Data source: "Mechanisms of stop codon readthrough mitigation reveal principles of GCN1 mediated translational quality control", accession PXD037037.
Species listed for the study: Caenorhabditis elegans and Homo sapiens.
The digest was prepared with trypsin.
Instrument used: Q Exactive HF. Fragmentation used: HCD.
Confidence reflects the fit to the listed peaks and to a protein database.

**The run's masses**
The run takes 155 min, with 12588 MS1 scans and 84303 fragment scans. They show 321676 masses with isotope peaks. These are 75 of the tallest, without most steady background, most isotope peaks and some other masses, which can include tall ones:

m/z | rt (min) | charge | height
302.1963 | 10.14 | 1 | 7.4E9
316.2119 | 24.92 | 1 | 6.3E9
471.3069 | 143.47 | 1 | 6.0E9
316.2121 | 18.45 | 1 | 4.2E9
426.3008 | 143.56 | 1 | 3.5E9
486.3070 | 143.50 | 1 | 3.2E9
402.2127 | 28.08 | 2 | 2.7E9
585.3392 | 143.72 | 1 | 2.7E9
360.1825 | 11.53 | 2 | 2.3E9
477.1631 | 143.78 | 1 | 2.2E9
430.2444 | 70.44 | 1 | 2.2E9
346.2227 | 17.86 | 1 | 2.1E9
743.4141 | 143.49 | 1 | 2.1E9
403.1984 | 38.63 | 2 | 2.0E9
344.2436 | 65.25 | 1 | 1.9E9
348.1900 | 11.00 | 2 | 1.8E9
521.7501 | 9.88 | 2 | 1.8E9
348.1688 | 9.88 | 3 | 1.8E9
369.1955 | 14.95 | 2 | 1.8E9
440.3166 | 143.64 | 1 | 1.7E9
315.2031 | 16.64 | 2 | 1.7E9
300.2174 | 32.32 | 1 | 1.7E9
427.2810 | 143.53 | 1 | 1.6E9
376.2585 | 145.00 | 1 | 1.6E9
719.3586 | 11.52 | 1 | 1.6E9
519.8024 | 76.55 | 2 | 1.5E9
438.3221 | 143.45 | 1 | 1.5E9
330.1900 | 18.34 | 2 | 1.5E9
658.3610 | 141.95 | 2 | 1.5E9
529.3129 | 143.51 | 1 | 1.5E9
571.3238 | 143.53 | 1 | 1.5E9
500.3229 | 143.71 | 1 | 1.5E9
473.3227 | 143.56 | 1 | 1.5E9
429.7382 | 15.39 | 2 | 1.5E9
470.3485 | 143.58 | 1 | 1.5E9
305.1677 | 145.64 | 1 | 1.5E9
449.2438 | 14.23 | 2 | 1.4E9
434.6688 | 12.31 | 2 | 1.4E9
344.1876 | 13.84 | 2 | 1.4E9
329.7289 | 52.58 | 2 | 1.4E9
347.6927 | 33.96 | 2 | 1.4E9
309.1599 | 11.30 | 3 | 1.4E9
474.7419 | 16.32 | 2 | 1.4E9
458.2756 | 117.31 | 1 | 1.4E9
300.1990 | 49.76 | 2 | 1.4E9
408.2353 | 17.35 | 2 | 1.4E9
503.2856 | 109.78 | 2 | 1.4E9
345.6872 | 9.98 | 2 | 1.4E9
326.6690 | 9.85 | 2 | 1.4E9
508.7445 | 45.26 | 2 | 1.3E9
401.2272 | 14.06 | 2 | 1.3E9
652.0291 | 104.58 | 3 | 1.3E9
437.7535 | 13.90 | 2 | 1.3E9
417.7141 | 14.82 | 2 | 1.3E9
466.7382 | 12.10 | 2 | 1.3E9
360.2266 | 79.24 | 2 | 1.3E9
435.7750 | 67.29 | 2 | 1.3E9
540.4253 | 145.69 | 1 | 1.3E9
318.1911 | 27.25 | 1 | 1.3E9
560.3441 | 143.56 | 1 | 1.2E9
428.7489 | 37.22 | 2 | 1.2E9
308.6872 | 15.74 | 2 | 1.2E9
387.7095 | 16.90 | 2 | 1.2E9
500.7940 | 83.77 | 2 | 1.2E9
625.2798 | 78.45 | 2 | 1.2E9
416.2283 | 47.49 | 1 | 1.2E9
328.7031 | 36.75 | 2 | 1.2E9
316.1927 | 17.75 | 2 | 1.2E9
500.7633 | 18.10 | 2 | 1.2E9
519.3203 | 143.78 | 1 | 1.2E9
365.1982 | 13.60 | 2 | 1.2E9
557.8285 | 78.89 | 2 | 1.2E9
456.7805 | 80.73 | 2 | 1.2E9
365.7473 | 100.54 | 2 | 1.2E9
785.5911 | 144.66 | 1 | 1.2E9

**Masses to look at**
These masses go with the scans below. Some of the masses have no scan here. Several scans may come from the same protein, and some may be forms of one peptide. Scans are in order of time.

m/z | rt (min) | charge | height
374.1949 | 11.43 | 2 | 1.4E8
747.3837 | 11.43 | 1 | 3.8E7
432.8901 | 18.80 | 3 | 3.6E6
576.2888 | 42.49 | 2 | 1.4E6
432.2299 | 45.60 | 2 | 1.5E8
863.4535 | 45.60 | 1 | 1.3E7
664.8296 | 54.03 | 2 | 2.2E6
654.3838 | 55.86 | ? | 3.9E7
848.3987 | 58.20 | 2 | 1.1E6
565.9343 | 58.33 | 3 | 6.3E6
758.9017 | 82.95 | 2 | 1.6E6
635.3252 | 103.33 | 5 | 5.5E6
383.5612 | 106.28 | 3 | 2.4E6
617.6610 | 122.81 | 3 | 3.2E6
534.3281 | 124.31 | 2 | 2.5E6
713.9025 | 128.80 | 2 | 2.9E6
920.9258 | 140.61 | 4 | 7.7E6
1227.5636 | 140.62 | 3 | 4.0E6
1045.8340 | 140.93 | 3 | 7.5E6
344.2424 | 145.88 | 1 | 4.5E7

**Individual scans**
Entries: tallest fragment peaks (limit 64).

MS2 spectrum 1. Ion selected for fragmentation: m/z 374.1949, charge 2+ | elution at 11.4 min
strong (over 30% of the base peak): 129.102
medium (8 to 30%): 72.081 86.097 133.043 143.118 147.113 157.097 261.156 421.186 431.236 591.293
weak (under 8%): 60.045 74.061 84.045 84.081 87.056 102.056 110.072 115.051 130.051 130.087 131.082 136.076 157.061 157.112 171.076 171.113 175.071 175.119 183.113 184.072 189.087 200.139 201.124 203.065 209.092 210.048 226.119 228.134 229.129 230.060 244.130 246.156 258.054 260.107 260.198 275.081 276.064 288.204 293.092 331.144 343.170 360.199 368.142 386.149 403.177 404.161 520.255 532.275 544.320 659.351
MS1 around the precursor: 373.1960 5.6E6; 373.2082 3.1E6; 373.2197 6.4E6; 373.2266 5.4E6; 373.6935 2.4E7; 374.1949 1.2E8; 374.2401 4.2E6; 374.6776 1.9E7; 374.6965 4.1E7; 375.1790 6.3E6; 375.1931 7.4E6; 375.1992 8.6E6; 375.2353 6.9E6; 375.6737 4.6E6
Peptide call: GVAVC[Carbamidomethyl]NK
How sure: 99%
From: Transthyretin-like protein 16 (ttr-16, P55955)
Annotated peaks:
147.11	y1+ +K
261.16	y2+ +N
421.19	y3+ +C[Carbamidomethyl]
520.26	y4+ +V
591.29	y5+ +A
157.10	b2+ +GV
228.13	b3+ +A
130.09	y1-NH3+
244.13	y2-NH3+
403.18	y3-H2O+
404.16	y3-NH3+
129.10	a2+
200.14	a3+
143.12	internal VA-CO
171.11	internal VA
260.11	internal VC[Carbamidomethyl]
275.08	internal C[Carbamidomethyl]N
331.14	internal AVC[Carbamidomethyl]
72.08	immonium V
84.08	immonium K-NH3
87.06	immonium N
133.04	immonium C(cam)

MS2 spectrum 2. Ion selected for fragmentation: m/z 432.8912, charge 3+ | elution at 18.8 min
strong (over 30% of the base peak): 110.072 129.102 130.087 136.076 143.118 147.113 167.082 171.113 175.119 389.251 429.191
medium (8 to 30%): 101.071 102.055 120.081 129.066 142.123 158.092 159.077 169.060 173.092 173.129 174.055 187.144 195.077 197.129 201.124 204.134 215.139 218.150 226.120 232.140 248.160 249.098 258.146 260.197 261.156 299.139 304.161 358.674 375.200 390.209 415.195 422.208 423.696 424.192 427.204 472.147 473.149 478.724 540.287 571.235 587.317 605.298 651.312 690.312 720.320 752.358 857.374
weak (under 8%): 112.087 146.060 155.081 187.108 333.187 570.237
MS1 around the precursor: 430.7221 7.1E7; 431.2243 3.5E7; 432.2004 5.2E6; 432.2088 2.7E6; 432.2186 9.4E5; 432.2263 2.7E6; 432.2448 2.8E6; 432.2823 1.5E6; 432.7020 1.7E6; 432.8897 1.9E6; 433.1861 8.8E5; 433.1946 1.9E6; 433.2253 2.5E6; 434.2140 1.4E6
Peptide call: AVVAVHNDENTK
How sure: 99%
From: Target of rapamycin homolog (let-363, Q95Q95)
Annotated peaks:
147.11	y1+ +K
248.16	y2+ +T
720.32	y6+
857.37	y7+ +H
429.19	y7++
478.72	y8++ +V
171.11	b2+ +AV
129.10	y1-H2O+
130.09	y1-NH3+
173.09	y3-NH3++
143.12	a2+
102.06	immonium E
110.07	immonium H

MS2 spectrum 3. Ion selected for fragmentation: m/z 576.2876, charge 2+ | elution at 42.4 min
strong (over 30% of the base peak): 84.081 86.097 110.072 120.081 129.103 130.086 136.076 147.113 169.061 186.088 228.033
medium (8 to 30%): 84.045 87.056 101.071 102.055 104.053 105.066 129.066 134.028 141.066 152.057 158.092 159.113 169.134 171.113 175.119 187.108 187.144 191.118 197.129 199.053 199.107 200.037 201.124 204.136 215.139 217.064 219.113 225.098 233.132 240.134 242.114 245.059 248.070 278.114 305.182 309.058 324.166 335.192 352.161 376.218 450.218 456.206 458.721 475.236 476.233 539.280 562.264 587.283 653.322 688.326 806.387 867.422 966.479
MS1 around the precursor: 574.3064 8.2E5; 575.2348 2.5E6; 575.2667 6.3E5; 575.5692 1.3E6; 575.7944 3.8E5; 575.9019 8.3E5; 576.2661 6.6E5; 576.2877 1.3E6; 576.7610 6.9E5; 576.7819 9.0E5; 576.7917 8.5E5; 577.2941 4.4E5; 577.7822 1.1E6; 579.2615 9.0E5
Peptide call: GQVDVNYATGK
How sure: 99%
From: asparaginase (C27A7.5, Q9U3P0)
Annotated peaks:
147.11	y1+ +K
204.14	y2+ +G
305.18	y3+ +T
376.22	y4+ +A
539.28	y5+ +Y
653.32	y6+ +N
867.42	y8+ +DV
966.48	y9+ +V
186.09	b2+ +GQ
129.10	y1-H2O+
130.09	y1-NH3+
187.11	y2-NH3+
475.24	y9-NH3++
169.06	b2-NH3+
158.09	a2+
84.05	immonium Q-NH3
84.08	immonium K-NH3
87.06	immonium N
101.07	immonium Q
136.08	immonium Y

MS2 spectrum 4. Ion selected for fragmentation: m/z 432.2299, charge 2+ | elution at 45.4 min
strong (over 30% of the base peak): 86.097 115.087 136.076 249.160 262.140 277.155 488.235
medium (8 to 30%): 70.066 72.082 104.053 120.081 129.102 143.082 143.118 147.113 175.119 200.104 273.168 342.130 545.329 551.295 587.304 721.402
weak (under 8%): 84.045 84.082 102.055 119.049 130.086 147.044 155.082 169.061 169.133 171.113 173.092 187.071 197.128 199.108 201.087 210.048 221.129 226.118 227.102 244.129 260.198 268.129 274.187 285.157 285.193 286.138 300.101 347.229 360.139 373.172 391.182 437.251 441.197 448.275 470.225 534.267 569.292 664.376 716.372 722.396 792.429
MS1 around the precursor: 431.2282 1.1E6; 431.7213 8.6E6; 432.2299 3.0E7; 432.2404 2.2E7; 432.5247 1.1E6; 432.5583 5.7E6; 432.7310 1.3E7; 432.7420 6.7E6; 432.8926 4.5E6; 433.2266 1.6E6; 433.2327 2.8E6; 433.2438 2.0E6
Peptide call: YLVPEDK
How sure: 99%
From: Transthyretin-like protein 16 (ttr-16, P55955)
Annotated peaks:
147.11	y1+ +K
262.14	y2+ +D
391.18	y3+ +E
488.24	y4+ +P
587.30	y5+ +V
277.16	b2+ +YL
129.10	y1-H2O+
130.09	y1-NH3+
244.13	y2-H2O+
373.17	y3-H2O+
470.23	y4-H2O+
569.29	y5-H2O+
249.16	a2+
169.13	internal VP-CO
197.13	internal VP
199.11	internal PE-CO
227.10	internal PE
342.13	internal PED
441.20	internal VPED
70.07	immonium P
72.08	immonium V
84.05	immonium E-H2O
84.08	immonium K-NH3
86.10	immonium L/I
102.06	immonium E
136.08	immonium Y
Looks chimeric with: AAGLNYVR, charge 2, m/z 432.24; its peaks: b2+ 143.08, y1+ 175.12, b3+ 200.10, y2+ 274.19, y3+ 437.25, y4+ 551.30, y5+ 664.38, y6+ 721.40

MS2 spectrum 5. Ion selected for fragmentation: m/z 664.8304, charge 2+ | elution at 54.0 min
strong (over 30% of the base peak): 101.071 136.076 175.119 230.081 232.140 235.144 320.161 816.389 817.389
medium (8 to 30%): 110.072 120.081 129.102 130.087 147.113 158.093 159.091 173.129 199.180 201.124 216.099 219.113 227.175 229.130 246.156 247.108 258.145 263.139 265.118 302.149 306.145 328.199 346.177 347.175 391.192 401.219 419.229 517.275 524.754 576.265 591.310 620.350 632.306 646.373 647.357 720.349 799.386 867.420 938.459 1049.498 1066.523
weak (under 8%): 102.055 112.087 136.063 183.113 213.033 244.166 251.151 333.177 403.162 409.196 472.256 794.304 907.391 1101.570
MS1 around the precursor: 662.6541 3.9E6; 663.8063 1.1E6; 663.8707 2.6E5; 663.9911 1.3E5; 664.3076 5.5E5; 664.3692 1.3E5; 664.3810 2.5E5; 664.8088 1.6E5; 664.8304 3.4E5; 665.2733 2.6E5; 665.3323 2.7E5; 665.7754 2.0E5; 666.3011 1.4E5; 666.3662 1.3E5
Peptide call: YVQAFESSGNVK
How sure: 99%
From: Target of rapamycin homolog (let-363, Q95Q95)
Annotated peaks:
147.11	y1+ +K
591.31	y6+
720.35	y7+ +E
867.42	y8+ +F
938.46	y9+ +A
1066.52	y10+ +Q
263.14	b2+ +YV
129.10	y1-H2O+
130.09	y1-NH3+
1049.50	y10-NH3+
524.75	y10-H2O++
235.14	a2+
101.07	immonium Q
102.06	immonium E
120.08	immonium F
136.08	immonium Y

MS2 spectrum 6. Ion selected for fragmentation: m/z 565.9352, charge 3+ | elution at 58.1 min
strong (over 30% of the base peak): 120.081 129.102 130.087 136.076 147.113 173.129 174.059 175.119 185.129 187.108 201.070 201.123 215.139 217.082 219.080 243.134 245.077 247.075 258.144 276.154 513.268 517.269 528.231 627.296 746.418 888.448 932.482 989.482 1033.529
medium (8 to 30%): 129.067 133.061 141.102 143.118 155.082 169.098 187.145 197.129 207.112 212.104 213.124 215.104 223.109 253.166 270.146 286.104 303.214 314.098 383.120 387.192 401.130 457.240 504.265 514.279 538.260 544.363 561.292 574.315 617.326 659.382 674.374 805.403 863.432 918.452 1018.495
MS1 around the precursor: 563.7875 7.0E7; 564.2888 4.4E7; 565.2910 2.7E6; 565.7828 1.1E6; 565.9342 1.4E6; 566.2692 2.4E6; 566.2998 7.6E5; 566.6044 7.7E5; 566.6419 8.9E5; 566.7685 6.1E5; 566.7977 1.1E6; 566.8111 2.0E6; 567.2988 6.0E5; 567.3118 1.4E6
Peptide call: MDESSLTGESDQIRK
How sure: 99%
From: Calcium-transporting ATPase (mca-3, Q95XP6)
Annotated peaks:
147.11	y1+ +K
303.21	y2+ +R
544.36	y4+ +QI
659.38	y5+ +D
746.42	y6+ +S
932.48	y8+ +GE
1033.53	y9+ +T
517.27	y9++
617.33	y11++ +SL
247.08	b2+ +MD
129.10	y1-H2O+
130.09	y1-NH3+
219.08	a2+

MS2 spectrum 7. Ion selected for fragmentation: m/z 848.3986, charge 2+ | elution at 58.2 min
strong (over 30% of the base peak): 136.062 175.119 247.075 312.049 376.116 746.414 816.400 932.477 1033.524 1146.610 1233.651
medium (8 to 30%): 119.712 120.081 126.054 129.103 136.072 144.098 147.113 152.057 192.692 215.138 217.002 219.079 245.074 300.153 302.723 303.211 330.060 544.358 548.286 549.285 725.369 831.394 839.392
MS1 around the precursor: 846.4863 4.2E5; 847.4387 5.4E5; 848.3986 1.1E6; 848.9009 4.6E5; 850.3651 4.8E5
The same neutral mass as scan 6, in a different charge state and at about the same time. The peaks in common include that scan's b2+, y1+, y2+, y4+, y6+, y8+ and y9+.
Peptide call: MDESSLTGESDQIRK
How sure: 99%
From: Calcium-transporting ATPase (mca-3, Q95XP6)
Annotated peaks:
147.11	y1+ +K
303.21	y2+ +R
544.36	y4+ +QI
746.41	y6+ +SD
932.48	y8+ +GE
1033.52	y9+ +T
1146.61	y10+ +L
1233.65	y11+ +S
725.37	y13++ +ES
247.08	b2+ +MD
376.12	b3+ +E
129.10	y1-H2O+
219.08	a2+
839.39	precursor-H2O++
215.14	internal LT
245.07	internal DE

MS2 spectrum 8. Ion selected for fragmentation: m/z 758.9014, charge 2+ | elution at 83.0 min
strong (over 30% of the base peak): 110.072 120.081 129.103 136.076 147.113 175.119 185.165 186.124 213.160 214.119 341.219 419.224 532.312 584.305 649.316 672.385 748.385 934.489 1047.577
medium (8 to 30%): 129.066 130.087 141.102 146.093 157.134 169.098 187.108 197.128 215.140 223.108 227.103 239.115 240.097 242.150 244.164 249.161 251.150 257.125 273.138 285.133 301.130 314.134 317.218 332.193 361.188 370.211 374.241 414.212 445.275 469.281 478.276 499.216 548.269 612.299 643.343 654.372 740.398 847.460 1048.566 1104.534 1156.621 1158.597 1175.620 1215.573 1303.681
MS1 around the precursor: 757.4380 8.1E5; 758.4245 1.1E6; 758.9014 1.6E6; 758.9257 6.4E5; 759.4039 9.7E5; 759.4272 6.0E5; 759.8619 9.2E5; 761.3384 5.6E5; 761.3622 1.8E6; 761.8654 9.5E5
Peptide call: NVFGANEIPPHPPK
How sure: 99%
From: Calcium-transporting ATPase (mca-3, Q95XP6)
Annotated peaks:
147.11	y1+ +K
244.16	y2+ +P
341.22	y3+ +P
478.28	y4+ +H
672.39	y6+ +PP
1156.62	y11+
1303.68	y12+ +F
214.12	b2+ +NV
361.19	b3+ +F
129.10	y1-H2O+
130.09	y1-NH3+
643.34	y12-H2O++
186.12	a2+
110.07	immonium H
120.08	immonium F

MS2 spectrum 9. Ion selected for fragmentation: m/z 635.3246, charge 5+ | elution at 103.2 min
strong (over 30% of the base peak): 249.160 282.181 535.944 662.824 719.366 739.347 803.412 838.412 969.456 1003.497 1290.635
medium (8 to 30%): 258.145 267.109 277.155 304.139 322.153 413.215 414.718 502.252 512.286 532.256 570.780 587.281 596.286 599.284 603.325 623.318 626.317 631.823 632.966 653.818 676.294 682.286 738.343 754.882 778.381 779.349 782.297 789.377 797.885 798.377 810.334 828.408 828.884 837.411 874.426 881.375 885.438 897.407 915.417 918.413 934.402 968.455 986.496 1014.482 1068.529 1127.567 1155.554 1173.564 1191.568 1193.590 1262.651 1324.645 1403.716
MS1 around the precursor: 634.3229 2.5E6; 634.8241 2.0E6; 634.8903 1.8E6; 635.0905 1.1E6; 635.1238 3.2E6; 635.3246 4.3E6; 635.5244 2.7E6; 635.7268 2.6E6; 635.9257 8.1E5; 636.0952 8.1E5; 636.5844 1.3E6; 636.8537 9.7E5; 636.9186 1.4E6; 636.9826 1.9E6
Peptide call: YLEANDRIESVLYPALPSHPQHEVHEK selected as M+1
How sure: 99%
From: Putative cystathionine gamma-lyase 2 (cth-2, P55216)
Annotated peaks:
413.22	y3+ +HEK
512.29	y4+ +V
778.38	y6+ +HE
1003.50	y8+ +PQ
502.25	y8++
570.78	y9++ +H
1324.65	y11+ +PS
662.82	y11++
719.37	y12++ +L
754.88	y13++ +A
803.41	y14++ +P
535.94	y14+++
277.16	b2+ +YL
1191.57	b10+
596.29	b10++
1290.64	b11+ +V
1403.72	b12+ +L
258.15	y2-H2O+
623.32	y5-H2O+
653.82	y11-H2O++
1173.56	b10-H2O+
587.28	b10-H2O++
249.16	a2+
267.11	internal HE
282.18	internal PAL
304.14	internal PSH-H2O
322.15	internal PSH
603.33	internal PALPSH

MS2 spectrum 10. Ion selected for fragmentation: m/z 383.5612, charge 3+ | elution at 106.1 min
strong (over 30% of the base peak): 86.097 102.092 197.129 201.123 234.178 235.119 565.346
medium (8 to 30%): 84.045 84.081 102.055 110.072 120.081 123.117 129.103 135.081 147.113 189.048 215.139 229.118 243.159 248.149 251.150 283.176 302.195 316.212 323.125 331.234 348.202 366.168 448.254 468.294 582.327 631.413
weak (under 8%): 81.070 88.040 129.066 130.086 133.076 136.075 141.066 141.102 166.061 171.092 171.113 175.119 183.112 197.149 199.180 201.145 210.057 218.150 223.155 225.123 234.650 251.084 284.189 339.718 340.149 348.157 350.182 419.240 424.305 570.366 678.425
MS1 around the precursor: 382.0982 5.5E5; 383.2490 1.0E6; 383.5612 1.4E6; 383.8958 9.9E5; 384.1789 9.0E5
Peptide call: ELDIIPHIAK
How sure: 99%
From: asparaginase (C27A7.5, Q9U3P0)
Annotated peaks:
147.11	y1+ +K
218.15	y2+ +A
331.23	y3+ +I
468.29	y4+ +H
234.65	y4++
565.35	y5+ +P
283.18	y5++
678.43	y6+ +I
339.72	y6++
129.10	y1-H2O+
130.09	y1-NH3+
201.12	y2-NH3+
225.12	b2-H2O+
340.15	b3-H2O+
102.06	a1+
215.14	a2+
348.20	internal IPH
419.24	internal PHIA
84.05	immonium E-H2O
84.08	immonium K-NH3
86.10	immonium L/I
88.04	immonium D
110.07	immonium H

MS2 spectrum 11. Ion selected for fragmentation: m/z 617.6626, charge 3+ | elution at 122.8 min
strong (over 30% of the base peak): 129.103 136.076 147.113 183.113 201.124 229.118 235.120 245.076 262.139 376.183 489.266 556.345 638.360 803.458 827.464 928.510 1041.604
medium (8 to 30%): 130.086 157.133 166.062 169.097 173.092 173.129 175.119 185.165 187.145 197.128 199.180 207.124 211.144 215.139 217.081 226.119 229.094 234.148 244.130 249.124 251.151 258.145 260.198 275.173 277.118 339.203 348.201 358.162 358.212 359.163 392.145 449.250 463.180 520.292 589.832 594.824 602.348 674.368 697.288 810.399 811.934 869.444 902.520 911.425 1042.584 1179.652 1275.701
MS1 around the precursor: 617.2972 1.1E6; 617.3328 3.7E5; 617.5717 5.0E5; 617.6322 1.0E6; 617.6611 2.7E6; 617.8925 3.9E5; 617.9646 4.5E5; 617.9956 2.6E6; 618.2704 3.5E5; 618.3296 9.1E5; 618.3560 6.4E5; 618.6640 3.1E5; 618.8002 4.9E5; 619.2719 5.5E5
Peptide call: IDEFAPHLTPQILNDK
How sure: 99%
From: Protein kinase domain-containing protein (scyl-1, Q23215)
Annotated peaks:
147.11	y1+ +K
262.14	y2+ +D
376.18	y3+ +N
489.27	y4+ +L
602.35	y5+ +I
827.46	y7+ +PQ
928.51	y8+ +T
1041.60	y9+ +L
589.83	y10++ +H
1275.70	y11+ +P
638.36	y11++
811.93	y14++ +EFA
869.44	y15++ +D
229.12	b2+ +ID
358.16	b3+ +E
129.10	y1-H2O+
130.09	y1-NH3+
244.13	y2-H2O+
201.12	a2+
169.10	internal AP
187.15	internal LT-CO
197.13	internal LT-H2O
207.12	internal PH-CO
215.14	internal LT
217.08	internal DE-CO
226.12	internal PQ
235.12	internal PH
245.08	internal DE
249.12	internal EF-CO
251.15	internal HL
277.12	internal EF
339.20	internal PQI
348.20	internal PHL
392.15	internal DEF
449.25	internal PHLT
463.18	internal DEFA

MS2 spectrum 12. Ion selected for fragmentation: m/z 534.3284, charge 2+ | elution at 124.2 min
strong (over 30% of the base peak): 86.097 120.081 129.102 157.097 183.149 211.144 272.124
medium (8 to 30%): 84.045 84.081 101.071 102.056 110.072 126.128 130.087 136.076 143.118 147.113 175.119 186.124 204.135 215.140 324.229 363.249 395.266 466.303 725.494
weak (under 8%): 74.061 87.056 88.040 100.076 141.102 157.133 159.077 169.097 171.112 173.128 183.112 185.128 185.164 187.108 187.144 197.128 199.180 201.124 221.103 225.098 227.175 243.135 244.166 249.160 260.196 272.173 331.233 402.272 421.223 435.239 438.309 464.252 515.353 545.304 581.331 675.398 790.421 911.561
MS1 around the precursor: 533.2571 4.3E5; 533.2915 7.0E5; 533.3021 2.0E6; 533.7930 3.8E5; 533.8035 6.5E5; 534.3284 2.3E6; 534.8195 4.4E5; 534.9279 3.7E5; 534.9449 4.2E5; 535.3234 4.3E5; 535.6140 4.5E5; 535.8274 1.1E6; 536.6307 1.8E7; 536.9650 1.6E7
Peptide call: unidentified

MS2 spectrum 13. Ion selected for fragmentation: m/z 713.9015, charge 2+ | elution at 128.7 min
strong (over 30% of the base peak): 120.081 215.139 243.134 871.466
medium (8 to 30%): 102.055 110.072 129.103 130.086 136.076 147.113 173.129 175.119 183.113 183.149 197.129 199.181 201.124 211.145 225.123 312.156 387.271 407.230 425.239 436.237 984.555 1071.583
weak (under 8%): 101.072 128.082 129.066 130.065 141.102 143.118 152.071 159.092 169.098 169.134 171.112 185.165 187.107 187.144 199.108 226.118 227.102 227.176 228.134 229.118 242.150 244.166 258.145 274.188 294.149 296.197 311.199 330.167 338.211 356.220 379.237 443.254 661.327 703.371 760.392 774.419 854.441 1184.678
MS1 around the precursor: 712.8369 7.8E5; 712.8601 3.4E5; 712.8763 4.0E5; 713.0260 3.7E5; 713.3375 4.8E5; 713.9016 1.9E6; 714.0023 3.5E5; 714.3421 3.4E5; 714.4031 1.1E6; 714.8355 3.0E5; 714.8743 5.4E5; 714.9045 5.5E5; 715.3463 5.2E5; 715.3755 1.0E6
Peptide call: ELLSLPANSDLVR
How sure: 99%
From: Target of rapamycin homolog (let-363, Q95Q95)
Annotated peaks:
175.12	y1+ +R
274.19	y2+ +V
387.27	y3+ +L
703.37	y6+ +NSD
774.42	y7+ +A
871.47	y8+ +P
436.24	y8++
984.56	y9+ +L
1071.58	y10+ +S
1184.68	y11+ +L
243.13	b2+ +EL
356.22	b3+ +L
443.25	b4+ +S
854.44	y8-NH3+
225.12	b2-H2O+
338.21	b3-H2O+
425.24	b4-H2O+
102.06	a1+
215.14	a2+
141.10	internal PA-CO
169.10	internal PA
173.13	internal LS-CO
183.11	internal LS-H2O
183.15	internal LP-CO
199.18	internal LL-CO
201.12	internal LS
211.15	internal LP
227.18	internal LL
229.12	internal DL

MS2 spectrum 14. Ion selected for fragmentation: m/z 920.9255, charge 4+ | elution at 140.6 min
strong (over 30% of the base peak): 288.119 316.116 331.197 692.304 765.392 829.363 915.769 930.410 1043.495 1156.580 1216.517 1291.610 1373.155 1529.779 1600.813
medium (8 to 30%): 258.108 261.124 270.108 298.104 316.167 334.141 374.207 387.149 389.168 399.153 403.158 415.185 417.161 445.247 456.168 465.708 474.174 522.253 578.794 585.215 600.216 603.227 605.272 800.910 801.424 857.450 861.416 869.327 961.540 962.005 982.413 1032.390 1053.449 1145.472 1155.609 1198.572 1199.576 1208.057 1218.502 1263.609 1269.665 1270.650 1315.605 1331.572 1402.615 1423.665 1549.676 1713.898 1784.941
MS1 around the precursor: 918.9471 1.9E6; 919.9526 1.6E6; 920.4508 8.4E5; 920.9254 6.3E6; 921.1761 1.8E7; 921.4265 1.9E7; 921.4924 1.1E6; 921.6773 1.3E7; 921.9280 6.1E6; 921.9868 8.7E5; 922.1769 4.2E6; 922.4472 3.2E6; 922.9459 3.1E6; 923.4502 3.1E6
Peptide call: TDAEGEFSVYGEEDETHAIAPYLLITHSC[Carbamidomethyl]NPSK
How sure: 99%
From: Transthyretin-like protein 16 (ttr-16, P55955)
Annotated peaks:
331.20	y3+ +PSK
445.25	y4+ +N
605.27	y5+ +C[Carbamidomethyl]
692.30	y6+ +S
829.36	y7+ +H
415.19	y7++
930.41	y8+ +T
465.71	y8++
1043.50	y9+ +I
522.25	y9++
1156.58	y10+ +L
578.79	y10++
1269.67	y11+ +L
1529.78	y13+ +PY
765.39	y13++
1600.81	y14+ +A
800.91	y14++
1713.90	y15+ +I
857.45	y15++
1784.94	y16+ +A
1198.57	y21++
1291.61	y23++ +GE
861.42	y23+++
1373.16	y24++ +Y
915.77	y24+++
288.12	b3+ +TDA
417.16	b4+ +E
603.23	b6+ +GE
270.11	b3-H2O+
399.15	b4-H2O+
456.17	b5-H2O+
585.22	b6-H2O+
389.17	a4+
258.11	internal AEG
261.12	internal PY
298.10	internal DAE-H2O
316.12	internal DAE
334.14	internal GEF
374.21	internal PYL
387.15	internal AEGE

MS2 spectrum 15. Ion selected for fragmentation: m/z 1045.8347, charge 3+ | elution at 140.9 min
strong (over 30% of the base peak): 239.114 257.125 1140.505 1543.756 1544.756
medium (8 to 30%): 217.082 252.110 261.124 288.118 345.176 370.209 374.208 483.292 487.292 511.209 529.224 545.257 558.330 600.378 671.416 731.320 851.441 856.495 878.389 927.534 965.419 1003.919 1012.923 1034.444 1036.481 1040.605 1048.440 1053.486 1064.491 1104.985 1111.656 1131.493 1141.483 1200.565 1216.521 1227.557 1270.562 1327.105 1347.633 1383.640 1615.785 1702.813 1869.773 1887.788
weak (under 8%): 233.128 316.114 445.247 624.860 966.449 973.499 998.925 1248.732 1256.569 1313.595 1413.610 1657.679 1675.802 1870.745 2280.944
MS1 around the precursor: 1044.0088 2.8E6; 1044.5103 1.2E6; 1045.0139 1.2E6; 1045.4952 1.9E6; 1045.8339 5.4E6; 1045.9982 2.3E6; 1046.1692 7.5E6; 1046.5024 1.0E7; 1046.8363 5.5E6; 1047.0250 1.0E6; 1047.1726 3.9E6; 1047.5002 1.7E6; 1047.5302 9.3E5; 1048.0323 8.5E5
Peptide call: KTDAEGEFSVYGEEDETHAIAPYLLITH
How sure: 99%
From: Transthyretin-like protein 16 (ttr-16, P55955)
Annotated peaks:
257.13	y2+ +TH
370.21	y3+ +I
483.29	y4+ +L
856.50	y7+ +PYL
927.53	y8+ +A
1040.61	y9+ +I
1111.66	y10+ +A
624.86	y11++ +H
345.18	b3+ +KTD
545.26	b5+ +AE
731.32	b7+ +GE
878.39	b8+ +F
965.42	b9+ +S
1064.49	b10+ +V
1227.56	b11+ +Y
1413.61	b13+ +GE
1657.68	b15+ +ED
1887.79	b17+ +ET
1012.92	b18++ +H
1048.44	b19++ +A
1104.99	b20++ +I
1140.51	b21++ +A
1270.56	b23++ +PY
1327.11	b24++ +L
1383.64	b25++ +L
239.11	y2-H2O+
1869.77	b17-H2O+
1870.75	b17-NH3+
1003.92	b18-H2O++
1131.49	b21-H2O++
217.08	internal TD
233.13	internal PY-CO
261.12	internal PY
288.12	internal TDA
316.11	internal DAE
374.21	internal PYL
445.25	internal IAPY
487.29	internal PYLL
600.38	internal PYLLI

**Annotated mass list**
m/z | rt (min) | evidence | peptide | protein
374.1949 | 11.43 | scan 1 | GVAVC[Carbamidomethyl]NK | ttr-16
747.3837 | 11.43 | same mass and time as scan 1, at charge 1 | GVAVC[Carbamidomethyl]NK | ttr-16
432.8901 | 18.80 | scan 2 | AVVAVHNDENTK | let-363
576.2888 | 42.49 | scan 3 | GQVDVNYATGK | C27A7.5
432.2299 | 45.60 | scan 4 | YLVPEDK | ttr-16
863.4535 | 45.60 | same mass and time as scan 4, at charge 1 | YLVPEDK | ttr-16
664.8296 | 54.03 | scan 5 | YVQAFESSGNVK | let-363
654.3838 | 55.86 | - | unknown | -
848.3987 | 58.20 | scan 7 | MDESSLTGESDQIRK | mca-3
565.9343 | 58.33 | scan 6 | MDESSLTGESDQIRK | mca-3
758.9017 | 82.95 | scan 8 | NVFGANEIPPHPPK | mca-3
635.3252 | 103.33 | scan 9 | YLEANDRIESVLYPALPSHPQHEVHEK selected as M+1 | cth-2
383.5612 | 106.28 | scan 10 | ELDIIPHIAK | C27A7.5
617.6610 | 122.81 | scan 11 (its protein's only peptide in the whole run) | IDEFAPHLTPQILNDK | scyl-1 (rests on one peptide)
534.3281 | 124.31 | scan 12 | unknown | -
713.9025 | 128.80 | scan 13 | ELLSLPANSDLVR | let-363
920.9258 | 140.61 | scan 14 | TDAEGEFSVYGEEDETHAIAPYLLITHSC[Carbamidomethyl]NPSK | ttr-16
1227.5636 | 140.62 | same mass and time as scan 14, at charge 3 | TDAEGEFSVYGEEDETHAIAPYLLITHSC[Carbamidomethyl]NPSK | ttr-16
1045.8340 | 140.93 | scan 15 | KTDAEGEFSVYGEEDETHAIAPYLLITH | ttr-16
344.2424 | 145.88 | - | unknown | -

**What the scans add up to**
- Scans 1, 4, 14 and 15: 4 peptides of Transthyretin-like protein 16 (ttr-16, P55955). These scans cover residues 28-34, 60-93 and 102-108 of its 132 residues.
- Scans 2, 5 and 13: 3 peptides of Target of rapamycin homolog (let-363, Q95Q95). These scans cover residues 1650-1661, 1777-1789 and 2260-2271 of its 2697 residues.
- Scans 3 and 10: 2 peptides of asparaginase (C27A7.5, Q9U3P0). These scans cover residues 420-430 and 488-497 of its 715 residues.
- Scans 6, 7 and 8: 2 peptides of Calcium-transporting ATPase (mca-3, Q95XP6). These scans cover residues 60-73 and 208-222 of its 1160 residues.